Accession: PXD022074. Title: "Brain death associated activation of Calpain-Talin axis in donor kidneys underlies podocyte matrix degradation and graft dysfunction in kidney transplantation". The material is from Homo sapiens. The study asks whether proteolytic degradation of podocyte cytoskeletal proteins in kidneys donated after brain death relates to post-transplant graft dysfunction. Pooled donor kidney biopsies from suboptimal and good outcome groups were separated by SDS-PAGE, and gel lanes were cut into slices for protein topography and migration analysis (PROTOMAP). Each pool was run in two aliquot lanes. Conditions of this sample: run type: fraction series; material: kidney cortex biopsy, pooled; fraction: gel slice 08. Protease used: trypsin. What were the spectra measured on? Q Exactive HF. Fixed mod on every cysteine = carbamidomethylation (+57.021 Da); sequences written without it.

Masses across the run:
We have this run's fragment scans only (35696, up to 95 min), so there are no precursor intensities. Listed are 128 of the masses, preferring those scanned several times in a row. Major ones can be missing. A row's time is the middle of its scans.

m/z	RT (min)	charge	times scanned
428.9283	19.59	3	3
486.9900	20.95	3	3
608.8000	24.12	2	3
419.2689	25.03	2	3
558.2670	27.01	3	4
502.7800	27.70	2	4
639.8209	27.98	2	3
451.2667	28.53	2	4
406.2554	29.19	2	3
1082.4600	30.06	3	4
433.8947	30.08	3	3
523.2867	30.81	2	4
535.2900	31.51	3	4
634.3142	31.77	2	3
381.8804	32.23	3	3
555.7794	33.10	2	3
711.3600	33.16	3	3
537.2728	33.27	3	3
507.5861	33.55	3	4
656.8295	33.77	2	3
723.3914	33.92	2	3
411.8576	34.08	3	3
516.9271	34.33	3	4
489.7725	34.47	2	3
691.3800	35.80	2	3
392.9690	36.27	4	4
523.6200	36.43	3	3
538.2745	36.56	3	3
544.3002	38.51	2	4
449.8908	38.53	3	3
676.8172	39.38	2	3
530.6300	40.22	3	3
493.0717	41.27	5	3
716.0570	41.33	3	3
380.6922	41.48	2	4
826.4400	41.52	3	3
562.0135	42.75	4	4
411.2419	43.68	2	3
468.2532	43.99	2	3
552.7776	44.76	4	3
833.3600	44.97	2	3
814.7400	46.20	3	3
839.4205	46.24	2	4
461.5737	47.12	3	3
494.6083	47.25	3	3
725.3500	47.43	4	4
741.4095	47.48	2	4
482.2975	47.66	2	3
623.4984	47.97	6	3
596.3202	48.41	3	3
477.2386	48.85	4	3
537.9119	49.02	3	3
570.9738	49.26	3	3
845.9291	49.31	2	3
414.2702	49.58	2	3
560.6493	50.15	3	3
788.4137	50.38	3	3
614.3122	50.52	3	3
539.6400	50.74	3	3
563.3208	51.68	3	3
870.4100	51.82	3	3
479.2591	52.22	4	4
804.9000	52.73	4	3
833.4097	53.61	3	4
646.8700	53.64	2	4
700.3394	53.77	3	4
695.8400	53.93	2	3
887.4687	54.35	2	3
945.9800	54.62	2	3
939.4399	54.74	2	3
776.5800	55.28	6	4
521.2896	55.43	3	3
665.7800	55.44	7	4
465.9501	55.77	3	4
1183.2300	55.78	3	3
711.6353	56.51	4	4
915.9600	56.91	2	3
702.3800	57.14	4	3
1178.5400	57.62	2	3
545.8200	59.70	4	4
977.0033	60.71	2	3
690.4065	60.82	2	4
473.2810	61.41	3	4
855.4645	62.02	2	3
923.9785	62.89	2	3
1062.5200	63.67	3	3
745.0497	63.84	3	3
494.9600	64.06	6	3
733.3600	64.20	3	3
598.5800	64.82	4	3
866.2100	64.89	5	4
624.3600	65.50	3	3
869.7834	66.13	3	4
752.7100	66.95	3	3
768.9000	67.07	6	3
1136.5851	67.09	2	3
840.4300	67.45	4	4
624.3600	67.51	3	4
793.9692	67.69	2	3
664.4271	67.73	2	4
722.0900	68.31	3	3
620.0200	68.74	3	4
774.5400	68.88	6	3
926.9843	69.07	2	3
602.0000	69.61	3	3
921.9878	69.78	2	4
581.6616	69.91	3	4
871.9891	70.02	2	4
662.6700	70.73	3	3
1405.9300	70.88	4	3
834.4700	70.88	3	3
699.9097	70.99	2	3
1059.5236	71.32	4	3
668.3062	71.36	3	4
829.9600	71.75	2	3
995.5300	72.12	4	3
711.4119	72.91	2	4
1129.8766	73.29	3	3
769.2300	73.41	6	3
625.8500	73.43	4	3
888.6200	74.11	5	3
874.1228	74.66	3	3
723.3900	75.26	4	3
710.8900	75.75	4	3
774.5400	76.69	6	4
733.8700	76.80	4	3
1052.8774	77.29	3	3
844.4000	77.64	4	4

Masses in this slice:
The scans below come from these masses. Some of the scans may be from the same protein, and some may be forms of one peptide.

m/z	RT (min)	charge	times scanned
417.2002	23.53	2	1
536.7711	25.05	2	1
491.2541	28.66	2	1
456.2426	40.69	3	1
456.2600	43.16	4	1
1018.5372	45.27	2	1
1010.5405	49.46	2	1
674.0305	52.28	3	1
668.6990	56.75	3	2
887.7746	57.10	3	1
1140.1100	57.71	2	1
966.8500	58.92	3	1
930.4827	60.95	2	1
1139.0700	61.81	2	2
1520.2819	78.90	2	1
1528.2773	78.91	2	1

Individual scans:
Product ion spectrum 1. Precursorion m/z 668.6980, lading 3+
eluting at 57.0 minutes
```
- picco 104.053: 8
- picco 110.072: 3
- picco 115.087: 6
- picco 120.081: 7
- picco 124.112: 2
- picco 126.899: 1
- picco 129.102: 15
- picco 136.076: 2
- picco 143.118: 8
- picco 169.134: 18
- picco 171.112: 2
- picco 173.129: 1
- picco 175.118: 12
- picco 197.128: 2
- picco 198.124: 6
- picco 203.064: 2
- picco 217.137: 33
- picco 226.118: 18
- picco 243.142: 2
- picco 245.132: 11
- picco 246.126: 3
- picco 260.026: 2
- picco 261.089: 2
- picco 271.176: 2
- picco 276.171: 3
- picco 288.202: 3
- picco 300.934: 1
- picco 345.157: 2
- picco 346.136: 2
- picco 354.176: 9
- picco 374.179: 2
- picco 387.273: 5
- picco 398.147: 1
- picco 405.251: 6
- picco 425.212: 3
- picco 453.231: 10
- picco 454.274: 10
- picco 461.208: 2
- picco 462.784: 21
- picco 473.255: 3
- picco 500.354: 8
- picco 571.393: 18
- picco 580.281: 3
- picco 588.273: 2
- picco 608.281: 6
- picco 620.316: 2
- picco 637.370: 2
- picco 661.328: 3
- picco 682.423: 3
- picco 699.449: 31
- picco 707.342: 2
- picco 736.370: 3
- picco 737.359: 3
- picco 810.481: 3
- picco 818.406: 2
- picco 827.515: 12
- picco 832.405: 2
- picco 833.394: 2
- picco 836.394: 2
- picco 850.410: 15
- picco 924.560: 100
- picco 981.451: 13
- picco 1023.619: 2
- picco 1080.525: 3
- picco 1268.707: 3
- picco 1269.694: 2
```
Match: IMESFKNMVPQQALVIR
Conf.: 0.99
Fragment matches:
104.053 → imm(M)
120.081 → imm(F)
169.134 → internal-VP-CO
175.118 → y1
197.128 → internal-VP
198.124 → internal-PQ-CO
217.137 → a2
226.118 → internal-PQ
243.142 → internal-KN
245.132 → b2
261.089 → internal-ME
271.176 → y2-NH3
276.171 → internal-FK
288.202 → y2
345.157 → internal-NMV
354.176 → internal-PQQ
374.179 → b3
387.273 → y3
425.212 → internal-PQQA
454.274 → y8-NH3^2+
461.208 → b4
462.784 → y8^2+
473.255 → internal-KNMV
500.354 → y4
571.393 → y5
580.281 → b10-H2O^2+
608.281 → b5
637.370 → internal-PQQALV
682.423 → y6-NH3
699.449 → y6
736.370 → b6
810.481 → y7-NH3
827.515 → y7
832.405 → b7-H2O
833.394 → b7-NH3
850.410 → b7
924.560 → y8
981.451 → b8
1023.619 → y9
1080.525 → b9
1268.707 → y11

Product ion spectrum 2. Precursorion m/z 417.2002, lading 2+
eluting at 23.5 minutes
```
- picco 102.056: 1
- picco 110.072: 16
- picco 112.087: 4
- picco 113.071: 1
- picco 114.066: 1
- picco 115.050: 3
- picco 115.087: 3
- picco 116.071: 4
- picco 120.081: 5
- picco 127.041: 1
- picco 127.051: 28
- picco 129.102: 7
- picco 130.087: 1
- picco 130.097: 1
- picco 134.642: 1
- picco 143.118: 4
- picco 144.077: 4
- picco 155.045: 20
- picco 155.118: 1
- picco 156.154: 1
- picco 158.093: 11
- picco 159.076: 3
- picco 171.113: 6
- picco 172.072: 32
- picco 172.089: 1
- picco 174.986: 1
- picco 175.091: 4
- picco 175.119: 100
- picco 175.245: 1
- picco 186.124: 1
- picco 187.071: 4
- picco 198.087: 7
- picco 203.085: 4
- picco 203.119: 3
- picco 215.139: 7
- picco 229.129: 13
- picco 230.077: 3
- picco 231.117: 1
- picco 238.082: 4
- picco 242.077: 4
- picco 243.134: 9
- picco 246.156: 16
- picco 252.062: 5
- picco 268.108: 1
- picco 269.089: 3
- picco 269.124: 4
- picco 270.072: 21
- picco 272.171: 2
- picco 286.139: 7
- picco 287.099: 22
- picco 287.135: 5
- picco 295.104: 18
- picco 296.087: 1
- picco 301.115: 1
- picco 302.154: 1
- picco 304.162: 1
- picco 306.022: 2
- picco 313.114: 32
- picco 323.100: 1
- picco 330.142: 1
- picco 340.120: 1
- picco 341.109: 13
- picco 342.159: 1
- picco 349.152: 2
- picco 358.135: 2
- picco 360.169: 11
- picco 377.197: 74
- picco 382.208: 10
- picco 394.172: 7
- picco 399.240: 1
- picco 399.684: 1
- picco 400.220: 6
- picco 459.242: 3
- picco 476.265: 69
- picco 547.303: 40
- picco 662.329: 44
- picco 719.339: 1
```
Match: GNDAVMAR
Conf.: 0.99
Fragment matches:
112.087 → imm(R-NH3)
143.118 → internal-AV-CO
144.077 → a2
155.045 → b2-NH3
158.093 → y1-NH3
159.076 → internal-DA-CO
171.113 → internal-AV
172.072 → b2
175.091 → internal-MA-CO
175.119 → y1
187.071 → internal-DA
203.085 → internal-MA
203.119 → internal-VM-CO
229.129 → y2-NH3
230.077 → internal-ND
231.117 → internal-VM
246.156 → y2
269.089 → b3-H2O
270.072 → b3-NH3
286.139 → internal-DAV
287.099 → b3
301.115 → internal-NDA
302.154 → internal-AVM
330.142 → a4
341.109 → b4-NH3
358.135 → b4
360.169 → y3-NH3
377.197 → y3
459.242 → y4-NH3
476.265 → y4
547.303 → y5
662.329 → y6

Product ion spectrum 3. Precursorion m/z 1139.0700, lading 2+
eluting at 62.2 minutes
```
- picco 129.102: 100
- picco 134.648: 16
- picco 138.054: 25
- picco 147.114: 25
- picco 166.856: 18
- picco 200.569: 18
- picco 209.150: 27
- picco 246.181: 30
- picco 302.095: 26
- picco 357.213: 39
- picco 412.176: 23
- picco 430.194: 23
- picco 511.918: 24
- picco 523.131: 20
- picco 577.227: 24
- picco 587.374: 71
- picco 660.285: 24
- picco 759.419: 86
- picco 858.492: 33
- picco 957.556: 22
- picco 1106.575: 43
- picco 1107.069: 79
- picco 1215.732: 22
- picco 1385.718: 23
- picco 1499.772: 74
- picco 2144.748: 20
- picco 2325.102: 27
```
Match: N(deam)GEKM(ox)SINAEEVVVGDLVEVK selected as M+1
Conf.: 0.90
Fragment matches:
129.102 → y1-H2O
147.114 → y1
246.181 → y2
302.095 → b3
357.213 → y3-H2O
412.176 → b4-H2O
430.194 → b4
577.227 → b5
587.374 → y5
660.285 → b12^2+
759.419 → y7
858.492 → y8
957.556 → y9
1106.575 → precursor-CH4SO^2+
1107.069 → precursor-CH4SO^2+ 13C
1499.772 → y14

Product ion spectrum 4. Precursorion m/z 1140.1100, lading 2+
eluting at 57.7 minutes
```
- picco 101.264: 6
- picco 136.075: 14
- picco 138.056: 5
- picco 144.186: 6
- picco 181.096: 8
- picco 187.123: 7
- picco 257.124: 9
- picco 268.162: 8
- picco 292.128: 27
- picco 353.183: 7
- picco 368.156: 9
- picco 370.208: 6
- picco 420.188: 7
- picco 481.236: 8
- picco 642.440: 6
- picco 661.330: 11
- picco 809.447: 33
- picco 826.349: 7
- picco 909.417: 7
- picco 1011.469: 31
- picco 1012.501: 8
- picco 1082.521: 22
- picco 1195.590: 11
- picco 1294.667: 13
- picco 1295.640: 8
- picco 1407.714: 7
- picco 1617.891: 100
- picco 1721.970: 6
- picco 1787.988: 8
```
Match: YQQAGLPLIVLAGKEYGAGSSR selected as M+1
Conf.: 0.90
Fragment matches:
136.075 → imm(Y)
257.124 → internal-QQ
268.162 → internal-GLP
292.128 → b2
370.208 → internal-QAGL
420.188 → b3
661.330 → b6
809.447 → y16^2+
826.349 → y8
1011.469 → y10
1082.521 → y11
1195.590 → y12
1294.667 → y13
1617.891 → y16
1787.988 → y18

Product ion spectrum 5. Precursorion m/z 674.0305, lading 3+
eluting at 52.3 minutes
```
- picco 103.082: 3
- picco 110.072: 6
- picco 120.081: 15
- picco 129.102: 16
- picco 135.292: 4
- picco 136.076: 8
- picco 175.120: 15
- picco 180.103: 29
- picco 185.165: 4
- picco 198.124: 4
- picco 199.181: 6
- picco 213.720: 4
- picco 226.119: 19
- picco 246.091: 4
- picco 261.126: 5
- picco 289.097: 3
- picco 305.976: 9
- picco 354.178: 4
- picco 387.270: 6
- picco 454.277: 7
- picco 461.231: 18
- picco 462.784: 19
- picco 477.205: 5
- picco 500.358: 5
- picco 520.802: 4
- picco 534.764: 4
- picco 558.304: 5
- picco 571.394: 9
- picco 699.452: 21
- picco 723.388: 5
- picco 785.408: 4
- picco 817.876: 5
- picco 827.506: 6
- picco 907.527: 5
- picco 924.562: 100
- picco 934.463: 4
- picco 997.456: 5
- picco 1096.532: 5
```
Relative to scan 1, this peptide measures about 16.00 Da heavier. Shared peaks include that scan's y1, y3, y4, y5, y6, y7, y8 and y8^2+. Moved by the same mass: that scan's b2 to 261.126, b4 to 477.205, b8 to 997.456, b9 to 1096.532.
Match: IM(ox)ESFKNMVPQQALVIR
Conf.: 0.98
Fragment matches:
120.081 → imm(F)
175.120 → y1
198.124 → internal-PQ-CO
226.119 → internal-PQ
246.091 → internal-NM
261.126 → b2
354.178 → internal-PQQ
387.270 → y3
454.277 → y8-NH3^2+
462.784 → y8^2+
477.205 → b4
500.358 → y4
571.394 → y5
699.452 → y6
827.506 → y7
907.527 → y8-NH3
924.562 → y8
997.456 → b8
1096.532 → b9

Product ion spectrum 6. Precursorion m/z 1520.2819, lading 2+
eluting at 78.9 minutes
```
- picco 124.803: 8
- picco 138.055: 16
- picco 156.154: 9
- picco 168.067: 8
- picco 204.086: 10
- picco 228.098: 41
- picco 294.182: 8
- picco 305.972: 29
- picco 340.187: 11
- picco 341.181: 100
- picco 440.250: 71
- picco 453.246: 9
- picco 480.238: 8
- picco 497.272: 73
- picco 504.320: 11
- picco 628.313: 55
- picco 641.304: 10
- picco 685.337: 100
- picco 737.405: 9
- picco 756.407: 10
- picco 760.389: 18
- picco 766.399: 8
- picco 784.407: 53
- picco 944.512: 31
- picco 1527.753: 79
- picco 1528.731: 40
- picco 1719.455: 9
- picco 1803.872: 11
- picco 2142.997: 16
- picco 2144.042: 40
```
Match: (+26)-SNLVGMGVIPLEYLPGENADALGLTGQER
Conf.: 0.40
Other possibilities: something else (confidence 0.60)
Fragment matches:
228.098 → b2
340.187 → internal-PLE
341.181 → b3
440.250 → b4
480.238 → b5-NH3
497.272 → b5
628.313 → b6
685.337 → b7
756.407 → a8
760.389 → y7
766.399 → b8-H2O
784.407 → b8
944.512 → y9
1527.753 → y15
1803.872 → y17

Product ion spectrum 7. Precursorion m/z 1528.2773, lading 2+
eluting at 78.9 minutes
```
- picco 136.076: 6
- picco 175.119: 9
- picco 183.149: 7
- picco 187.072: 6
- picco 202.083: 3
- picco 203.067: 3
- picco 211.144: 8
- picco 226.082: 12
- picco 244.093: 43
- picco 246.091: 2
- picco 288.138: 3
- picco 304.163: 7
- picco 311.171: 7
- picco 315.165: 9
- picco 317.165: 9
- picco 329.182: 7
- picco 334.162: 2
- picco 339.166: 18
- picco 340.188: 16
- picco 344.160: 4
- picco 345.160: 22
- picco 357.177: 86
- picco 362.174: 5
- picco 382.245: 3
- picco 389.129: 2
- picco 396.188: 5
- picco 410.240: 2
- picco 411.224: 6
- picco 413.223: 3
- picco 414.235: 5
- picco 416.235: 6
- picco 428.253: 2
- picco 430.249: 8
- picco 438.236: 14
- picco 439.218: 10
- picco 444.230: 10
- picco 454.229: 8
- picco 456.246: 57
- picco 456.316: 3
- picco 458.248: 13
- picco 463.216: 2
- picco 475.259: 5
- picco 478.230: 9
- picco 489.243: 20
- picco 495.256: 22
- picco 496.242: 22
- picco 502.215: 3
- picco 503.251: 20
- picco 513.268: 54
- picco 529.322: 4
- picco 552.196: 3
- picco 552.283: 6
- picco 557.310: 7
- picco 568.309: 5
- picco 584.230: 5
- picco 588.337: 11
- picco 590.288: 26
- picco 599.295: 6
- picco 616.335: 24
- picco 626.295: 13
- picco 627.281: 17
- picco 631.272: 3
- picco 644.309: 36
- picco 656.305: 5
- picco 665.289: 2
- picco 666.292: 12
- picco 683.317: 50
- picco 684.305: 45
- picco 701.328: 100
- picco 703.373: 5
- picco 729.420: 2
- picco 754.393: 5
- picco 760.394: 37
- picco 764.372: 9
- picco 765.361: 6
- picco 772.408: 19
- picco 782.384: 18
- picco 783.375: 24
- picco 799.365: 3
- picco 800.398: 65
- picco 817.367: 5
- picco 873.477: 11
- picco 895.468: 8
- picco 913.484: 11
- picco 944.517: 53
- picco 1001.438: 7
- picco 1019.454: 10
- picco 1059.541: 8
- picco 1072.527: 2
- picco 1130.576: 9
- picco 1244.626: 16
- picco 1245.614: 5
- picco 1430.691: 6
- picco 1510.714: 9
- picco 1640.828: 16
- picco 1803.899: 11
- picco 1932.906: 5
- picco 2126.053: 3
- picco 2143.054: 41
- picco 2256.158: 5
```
Match: (ac)-SNLVGMGVIPLEYLPGENADALGLTGQER
Conf.: 0.90
Fragment matches:
136.076 → imm(Y)
175.119 → y1
183.149 → internal-IP-CO
187.072 → internal-GE
211.144 → internal-IP
226.082 → b2-H2O
244.093 → b2
246.091 → internal-GMG
288.138 → internal-VGM
304.163 → y2
329.182 → a3
339.166 → b3-H2O
340.188 → internal-PLE
345.160 → internal-VGMG
357.177 → b3
428.253 → a4
438.236 → b4-H2O
439.218 → b4-NH3
456.246 → b4
489.243 → y4
495.256 → b5-H2O
496.242 → b5-NH3
503.251 → internal-PLEY
513.268 → b5
584.230 → internal-PGENAD
590.288 → y5
616.335 → internal-PLEYL
626.295 → b6-H2O
627.281 → b6-NH3
644.309 → b6
683.317 → b7-H2O
684.305 → b7-NH3
701.328 → b7
703.373 → y6
760.394 → y7
764.372 → y15^2+
782.384 → b8-H2O
783.375 → b8-NH3
800.398 → b8
873.477 → y8
895.468 → b9-H2O
913.484 → b9
944.517 → y9
1059.541 → y10
1130.576 → y11
1244.626 → y12
1430.691 → y14
1510.714 → y15-NH3
1640.828 → y16
1803.899 → y17
1932.906 → y18
2126.053 → y20-NH3
2143.054 → y20
2256.158 → y21

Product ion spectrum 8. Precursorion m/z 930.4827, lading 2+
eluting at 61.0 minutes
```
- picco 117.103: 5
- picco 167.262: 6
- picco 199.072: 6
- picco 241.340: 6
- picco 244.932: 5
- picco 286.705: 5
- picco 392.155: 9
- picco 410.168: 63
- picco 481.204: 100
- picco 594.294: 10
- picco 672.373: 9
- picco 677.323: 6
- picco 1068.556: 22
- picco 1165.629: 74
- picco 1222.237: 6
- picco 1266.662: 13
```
Match: (+26)-DGPNALTPPPTTPEWIK
Conf.: 0.40
Other possibilities: something else (confidence 0.60)
Fragment matches:
199.072 → b2
392.155 → b4-H2O
410.168 → b4
481.204 → b5
594.294 → b6
672.373 → y5
677.323 → b7-H2O
1165.629 → y10
1266.662 → y11

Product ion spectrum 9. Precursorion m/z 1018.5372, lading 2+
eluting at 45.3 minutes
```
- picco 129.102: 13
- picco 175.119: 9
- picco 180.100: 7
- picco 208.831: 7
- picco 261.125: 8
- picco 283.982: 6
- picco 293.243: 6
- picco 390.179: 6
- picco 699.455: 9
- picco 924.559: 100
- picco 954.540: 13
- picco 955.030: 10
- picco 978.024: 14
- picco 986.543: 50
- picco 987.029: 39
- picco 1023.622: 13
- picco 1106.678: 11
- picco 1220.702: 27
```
Against scan 5, the neutral mass is about 15.99 Da heavier. The peaks in common include scan 5's b2, y1, y6 and y8.
Match: IM(ox)ESFKNM(ox)VPQQALVIR
Conf.: 0.90
Fragment matches:
175.119 → y1
261.125 → b2
390.179 → internal-KNM(ox)
699.455 → y6
924.559 → y8
1023.622 → y9
1220.702 → y11-CH4SO

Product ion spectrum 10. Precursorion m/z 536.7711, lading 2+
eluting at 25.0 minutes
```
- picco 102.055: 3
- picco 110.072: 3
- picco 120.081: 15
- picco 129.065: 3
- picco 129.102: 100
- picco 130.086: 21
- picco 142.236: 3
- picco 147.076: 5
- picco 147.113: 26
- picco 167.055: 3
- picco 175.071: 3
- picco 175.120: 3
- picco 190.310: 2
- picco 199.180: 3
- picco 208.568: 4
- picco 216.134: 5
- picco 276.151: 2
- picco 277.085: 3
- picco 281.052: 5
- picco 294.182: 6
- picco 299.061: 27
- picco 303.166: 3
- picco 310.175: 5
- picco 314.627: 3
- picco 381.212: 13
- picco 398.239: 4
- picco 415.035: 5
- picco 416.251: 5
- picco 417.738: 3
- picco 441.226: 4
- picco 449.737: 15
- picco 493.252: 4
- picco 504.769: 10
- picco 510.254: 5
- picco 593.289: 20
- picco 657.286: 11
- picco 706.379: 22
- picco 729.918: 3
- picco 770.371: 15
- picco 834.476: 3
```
Match: SSKIM(ox)ESFK
Conf.: 0.99
Fragment matches:
102.055 → imm(E)
120.081 → imm(F)
129.102 → y1-H2O
130.086 → y1-NH3
147.076 → a2
147.113 → y1
175.071 → b2
294.182 → y2
303.166 → b3
381.212 → y3
398.239 → b4-H2O
416.251 → b4
417.738 → y7-CH4SO^2+
441.226 → y7-NH3^2+
449.737 → y7^2+
493.252 → y8^2+
504.769 → precursor-CH4SO^2+
510.254 → y4
593.289 → y5-CH4SO
657.286 → y5
706.379 → y6-CH4SO
770.371 → y6

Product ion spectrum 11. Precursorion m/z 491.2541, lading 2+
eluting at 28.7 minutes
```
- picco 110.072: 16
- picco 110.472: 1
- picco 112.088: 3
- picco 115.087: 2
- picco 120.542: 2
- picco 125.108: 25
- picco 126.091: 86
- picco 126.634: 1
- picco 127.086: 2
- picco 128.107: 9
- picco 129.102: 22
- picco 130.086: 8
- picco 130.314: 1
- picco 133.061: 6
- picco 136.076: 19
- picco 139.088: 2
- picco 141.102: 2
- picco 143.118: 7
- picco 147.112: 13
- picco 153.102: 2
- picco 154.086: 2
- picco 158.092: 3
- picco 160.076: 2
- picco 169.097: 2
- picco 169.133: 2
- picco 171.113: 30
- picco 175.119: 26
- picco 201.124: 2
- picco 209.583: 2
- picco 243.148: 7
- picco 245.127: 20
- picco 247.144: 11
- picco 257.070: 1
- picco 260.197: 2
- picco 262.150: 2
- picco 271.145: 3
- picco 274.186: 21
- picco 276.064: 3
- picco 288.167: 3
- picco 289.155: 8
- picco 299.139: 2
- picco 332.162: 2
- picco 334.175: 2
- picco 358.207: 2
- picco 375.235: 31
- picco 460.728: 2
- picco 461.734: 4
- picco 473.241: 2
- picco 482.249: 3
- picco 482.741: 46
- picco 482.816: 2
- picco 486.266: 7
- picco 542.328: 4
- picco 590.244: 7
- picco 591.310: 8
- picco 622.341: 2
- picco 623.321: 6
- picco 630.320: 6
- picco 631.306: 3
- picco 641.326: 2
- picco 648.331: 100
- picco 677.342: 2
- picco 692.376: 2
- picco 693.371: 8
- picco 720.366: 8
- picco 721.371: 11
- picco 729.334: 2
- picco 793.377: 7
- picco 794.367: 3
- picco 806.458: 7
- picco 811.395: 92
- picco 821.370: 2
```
Match: (ac)-KYGTDLSR
Conf.: 0.90
Fragment matches:
112.088 → imm(R-NH3)
136.076 → imm(Y)
143.118 → a1
158.092 → y1-NH3
171.113 → b1
175.119 → y1
201.124 → internal-LS
245.127 → y2-NH3
262.150 → y2
334.175 → b2
358.207 → y3-NH3
375.235 → y3
473.241 → y4-NH3
482.249 → precursor-H2O^2+
482.741 → precursor-NH3^2+
590.244 → b5-NH3
591.310 → y5
630.320 → y6-H2O
631.306 → y6-NH3
648.331 → y6
793.377 → y7-H2O
794.367 → y7-NH3
811.395 → y7

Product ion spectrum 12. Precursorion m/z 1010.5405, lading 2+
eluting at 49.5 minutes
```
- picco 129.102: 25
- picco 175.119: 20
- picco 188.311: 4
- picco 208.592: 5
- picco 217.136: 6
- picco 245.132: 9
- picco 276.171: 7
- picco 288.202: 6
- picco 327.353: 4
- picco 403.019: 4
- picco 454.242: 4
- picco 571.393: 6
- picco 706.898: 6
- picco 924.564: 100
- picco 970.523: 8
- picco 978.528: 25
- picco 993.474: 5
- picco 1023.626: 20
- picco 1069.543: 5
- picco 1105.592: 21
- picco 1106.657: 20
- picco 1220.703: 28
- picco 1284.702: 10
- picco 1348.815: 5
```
The same neutral mass as scan 5, in a different charge state, but 3 min earlier. A modification may sit on another residue here, which would move the fragments between the two sites. Shared peaks include that scan's y1, y5 and y8.
Match: IMESFKNM(ox)VPQQALVIR
Conf.: 0.99
Fragment matches:
175.119 → y1
217.136 → a2
245.132 → b2
276.171 → internal-FK
288.202 → y2
571.393 → y5
706.898 → y12^2+
924.564 → y8
1023.626 → y9
1220.703 → y11-CH4SO
1284.702 → y11

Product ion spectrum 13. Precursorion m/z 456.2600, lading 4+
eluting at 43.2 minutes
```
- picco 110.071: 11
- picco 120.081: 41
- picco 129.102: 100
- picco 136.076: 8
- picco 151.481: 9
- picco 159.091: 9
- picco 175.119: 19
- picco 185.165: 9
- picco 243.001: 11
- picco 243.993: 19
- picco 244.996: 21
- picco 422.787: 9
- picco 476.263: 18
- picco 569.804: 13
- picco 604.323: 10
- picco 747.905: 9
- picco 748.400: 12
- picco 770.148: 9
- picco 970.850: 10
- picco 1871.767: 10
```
Match: VQVKLDTGKTFQAVMR selected as M+1
Conf.: 0.90
Fragment matches:
120.081 → imm(F)
175.119 → y1
476.263 → y4
569.804 → y10^2+
604.323 → y5
747.905 → y13^2+
748.400 → y13^2+ 13C

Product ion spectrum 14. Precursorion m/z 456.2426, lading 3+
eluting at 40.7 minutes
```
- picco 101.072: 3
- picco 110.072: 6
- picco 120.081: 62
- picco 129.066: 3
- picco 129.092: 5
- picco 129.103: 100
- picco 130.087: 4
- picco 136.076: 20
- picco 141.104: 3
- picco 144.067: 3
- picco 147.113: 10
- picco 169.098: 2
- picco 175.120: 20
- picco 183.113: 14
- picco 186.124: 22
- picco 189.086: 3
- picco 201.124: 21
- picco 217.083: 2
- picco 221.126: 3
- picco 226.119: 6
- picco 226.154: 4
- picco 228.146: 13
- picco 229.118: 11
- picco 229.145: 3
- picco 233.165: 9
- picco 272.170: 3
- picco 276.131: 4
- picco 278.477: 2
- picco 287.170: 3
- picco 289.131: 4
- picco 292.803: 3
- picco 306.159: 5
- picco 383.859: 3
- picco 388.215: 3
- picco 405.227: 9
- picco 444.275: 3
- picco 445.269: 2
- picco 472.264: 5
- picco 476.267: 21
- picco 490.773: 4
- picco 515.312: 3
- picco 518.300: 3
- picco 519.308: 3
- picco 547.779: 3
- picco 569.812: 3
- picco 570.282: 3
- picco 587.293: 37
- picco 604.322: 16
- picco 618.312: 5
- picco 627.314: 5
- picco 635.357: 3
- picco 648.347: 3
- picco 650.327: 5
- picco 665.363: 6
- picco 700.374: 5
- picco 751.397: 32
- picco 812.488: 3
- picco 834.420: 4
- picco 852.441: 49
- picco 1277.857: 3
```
Match: LDTGKTFQAVMR
Conf.: 0.99
Fragment matches:
101.072 → imm(Q)
120.081 → imm(F)
175.120 → y1
186.124 → internal-GK
189.086 → internal-DT-CO
201.124 → a2
217.083 → internal-DT
229.118 → b2
287.170 → internal-TGK
289.131 → y2-NH3
306.159 → y2
405.227 → y3
476.267 → y4
490.773 → y8^2+
569.812 → y10^2+
587.293 → y5-NH3
604.322 → y5
618.312 → y11-H2O^2+
627.314 → y11^2+
751.397 → y6
834.420 → y7-H2O
852.441 → y7

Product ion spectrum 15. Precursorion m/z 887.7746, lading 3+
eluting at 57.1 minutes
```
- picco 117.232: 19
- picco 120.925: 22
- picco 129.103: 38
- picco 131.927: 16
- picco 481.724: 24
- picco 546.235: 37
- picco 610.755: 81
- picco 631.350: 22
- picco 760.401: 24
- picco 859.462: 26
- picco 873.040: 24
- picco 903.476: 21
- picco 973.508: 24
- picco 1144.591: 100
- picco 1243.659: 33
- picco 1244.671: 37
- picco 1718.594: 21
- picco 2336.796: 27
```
Match: N(deam)GEKM(ox)SINAEEVVVGDLVEVKGGDR
Conf.: 0.60
Other possibilities: NGEKM(ox)SIN(deam)AEEVVVGDLVEVKGGDR (confidence 0.15); something else (confidence 0.25)
The site of the modification is ambiguous.
Fragment matches under the best match:
546.235 → b10^2+
610.755 → b11^2+
631.350 → y6
859.462 → y8
1144.591 → y11
1243.659 → y12
1244.671 → y12 13C

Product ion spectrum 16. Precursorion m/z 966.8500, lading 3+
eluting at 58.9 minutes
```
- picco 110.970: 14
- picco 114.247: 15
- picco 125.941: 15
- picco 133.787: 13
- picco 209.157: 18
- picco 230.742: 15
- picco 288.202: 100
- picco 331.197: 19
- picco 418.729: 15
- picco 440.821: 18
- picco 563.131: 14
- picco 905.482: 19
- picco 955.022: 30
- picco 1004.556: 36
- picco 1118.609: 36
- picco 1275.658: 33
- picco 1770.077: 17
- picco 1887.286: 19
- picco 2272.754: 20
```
Match: M(ox)SINAEEVVVGDLVEVKGGDRIPADLR selected as M+1
Conf.: 0.60
Other possibilities: something else (confidence 0.40)
Fragment matches:
288.202 → y2
905.482 → y17^2+
955.022 → y18^2+
1004.556 → y19^2+
1118.609 → y21^2+
1275.658 → y24^2+

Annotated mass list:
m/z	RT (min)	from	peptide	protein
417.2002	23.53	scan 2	GNDAVMAR	ACO1
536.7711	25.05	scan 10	SSKIM(ox)ESFK	ATP1A1 (or a close relative)
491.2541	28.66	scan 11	(ac)-KYGTDLSR	ATP1A1
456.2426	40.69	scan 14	LDTGKTFQAVMR	ACO1
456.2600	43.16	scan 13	VQVKLDTGKTFQAVMR selected as M+1	ACO1
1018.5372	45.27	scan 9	IM(ox)ESFKNM(ox)VPQQALVIR	ATP1A1 (or a close relative)
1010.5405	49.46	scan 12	IMESFKNM(ox)VPQQALVIR	ATP1A1 (or a close relative)
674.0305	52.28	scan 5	IM(ox)ESFKNMVPQQALVIR	ATP1A1 (or a close relative)
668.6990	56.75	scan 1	IMESFKNMVPQQALVIR	ATP1A1 (or a close relative)
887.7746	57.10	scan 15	N(deam)GEKM(ox)SINAEEVVVGDLVEVKGGDR (uncertain)	ATP1A1, if the peptide is right
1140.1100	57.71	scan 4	YQQAGLPLIVLAGKEYGAGSSR selected as M+1	ACO1
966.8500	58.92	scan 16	M(ox)SINAEEVVVGDLVEVKGGDRIPADLR selected as M+1 (uncertain)	ATP1A1, if the peptide is right
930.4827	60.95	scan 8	(+26)-DGPNALTPPPTTPEWIK (only a guess)	ATP1A1, if the peptide is right
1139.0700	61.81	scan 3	N(deam)GEKM(ox)SINAEEVVVGDLVEVK selected as M+1	ATP1A1
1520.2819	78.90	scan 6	(+26)-SNLVGMGVIPLEYLPGENADALGLTGQER (only a guess)	ACO1, if the peptide is right
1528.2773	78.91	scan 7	(ac)-SNLVGMGVIPLEYLPGENADALGLTGQER	ACO1

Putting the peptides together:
- Scans 1, 3, 5, 9, 10, 11 and 12: 4 peptides of Sodium/potassium-transporting ATPase subunit alpha-1 (ATP1A1, P05023). These scans cover residues 54-61 and 154-194 of its 1023 residues. 2 of the peptides could also come from a close relative. Scans 8, 15 and 16 may belong here too.
- Scans 2, 4, 7, 13 and 14: 5 peptides of Cytoplasmic aconitate hydratase (ACO1, P21399). These scans cover residues 714-721, 759-780, 806-834 and 849-864 of its 889 residues. Scan 6 may belong here too.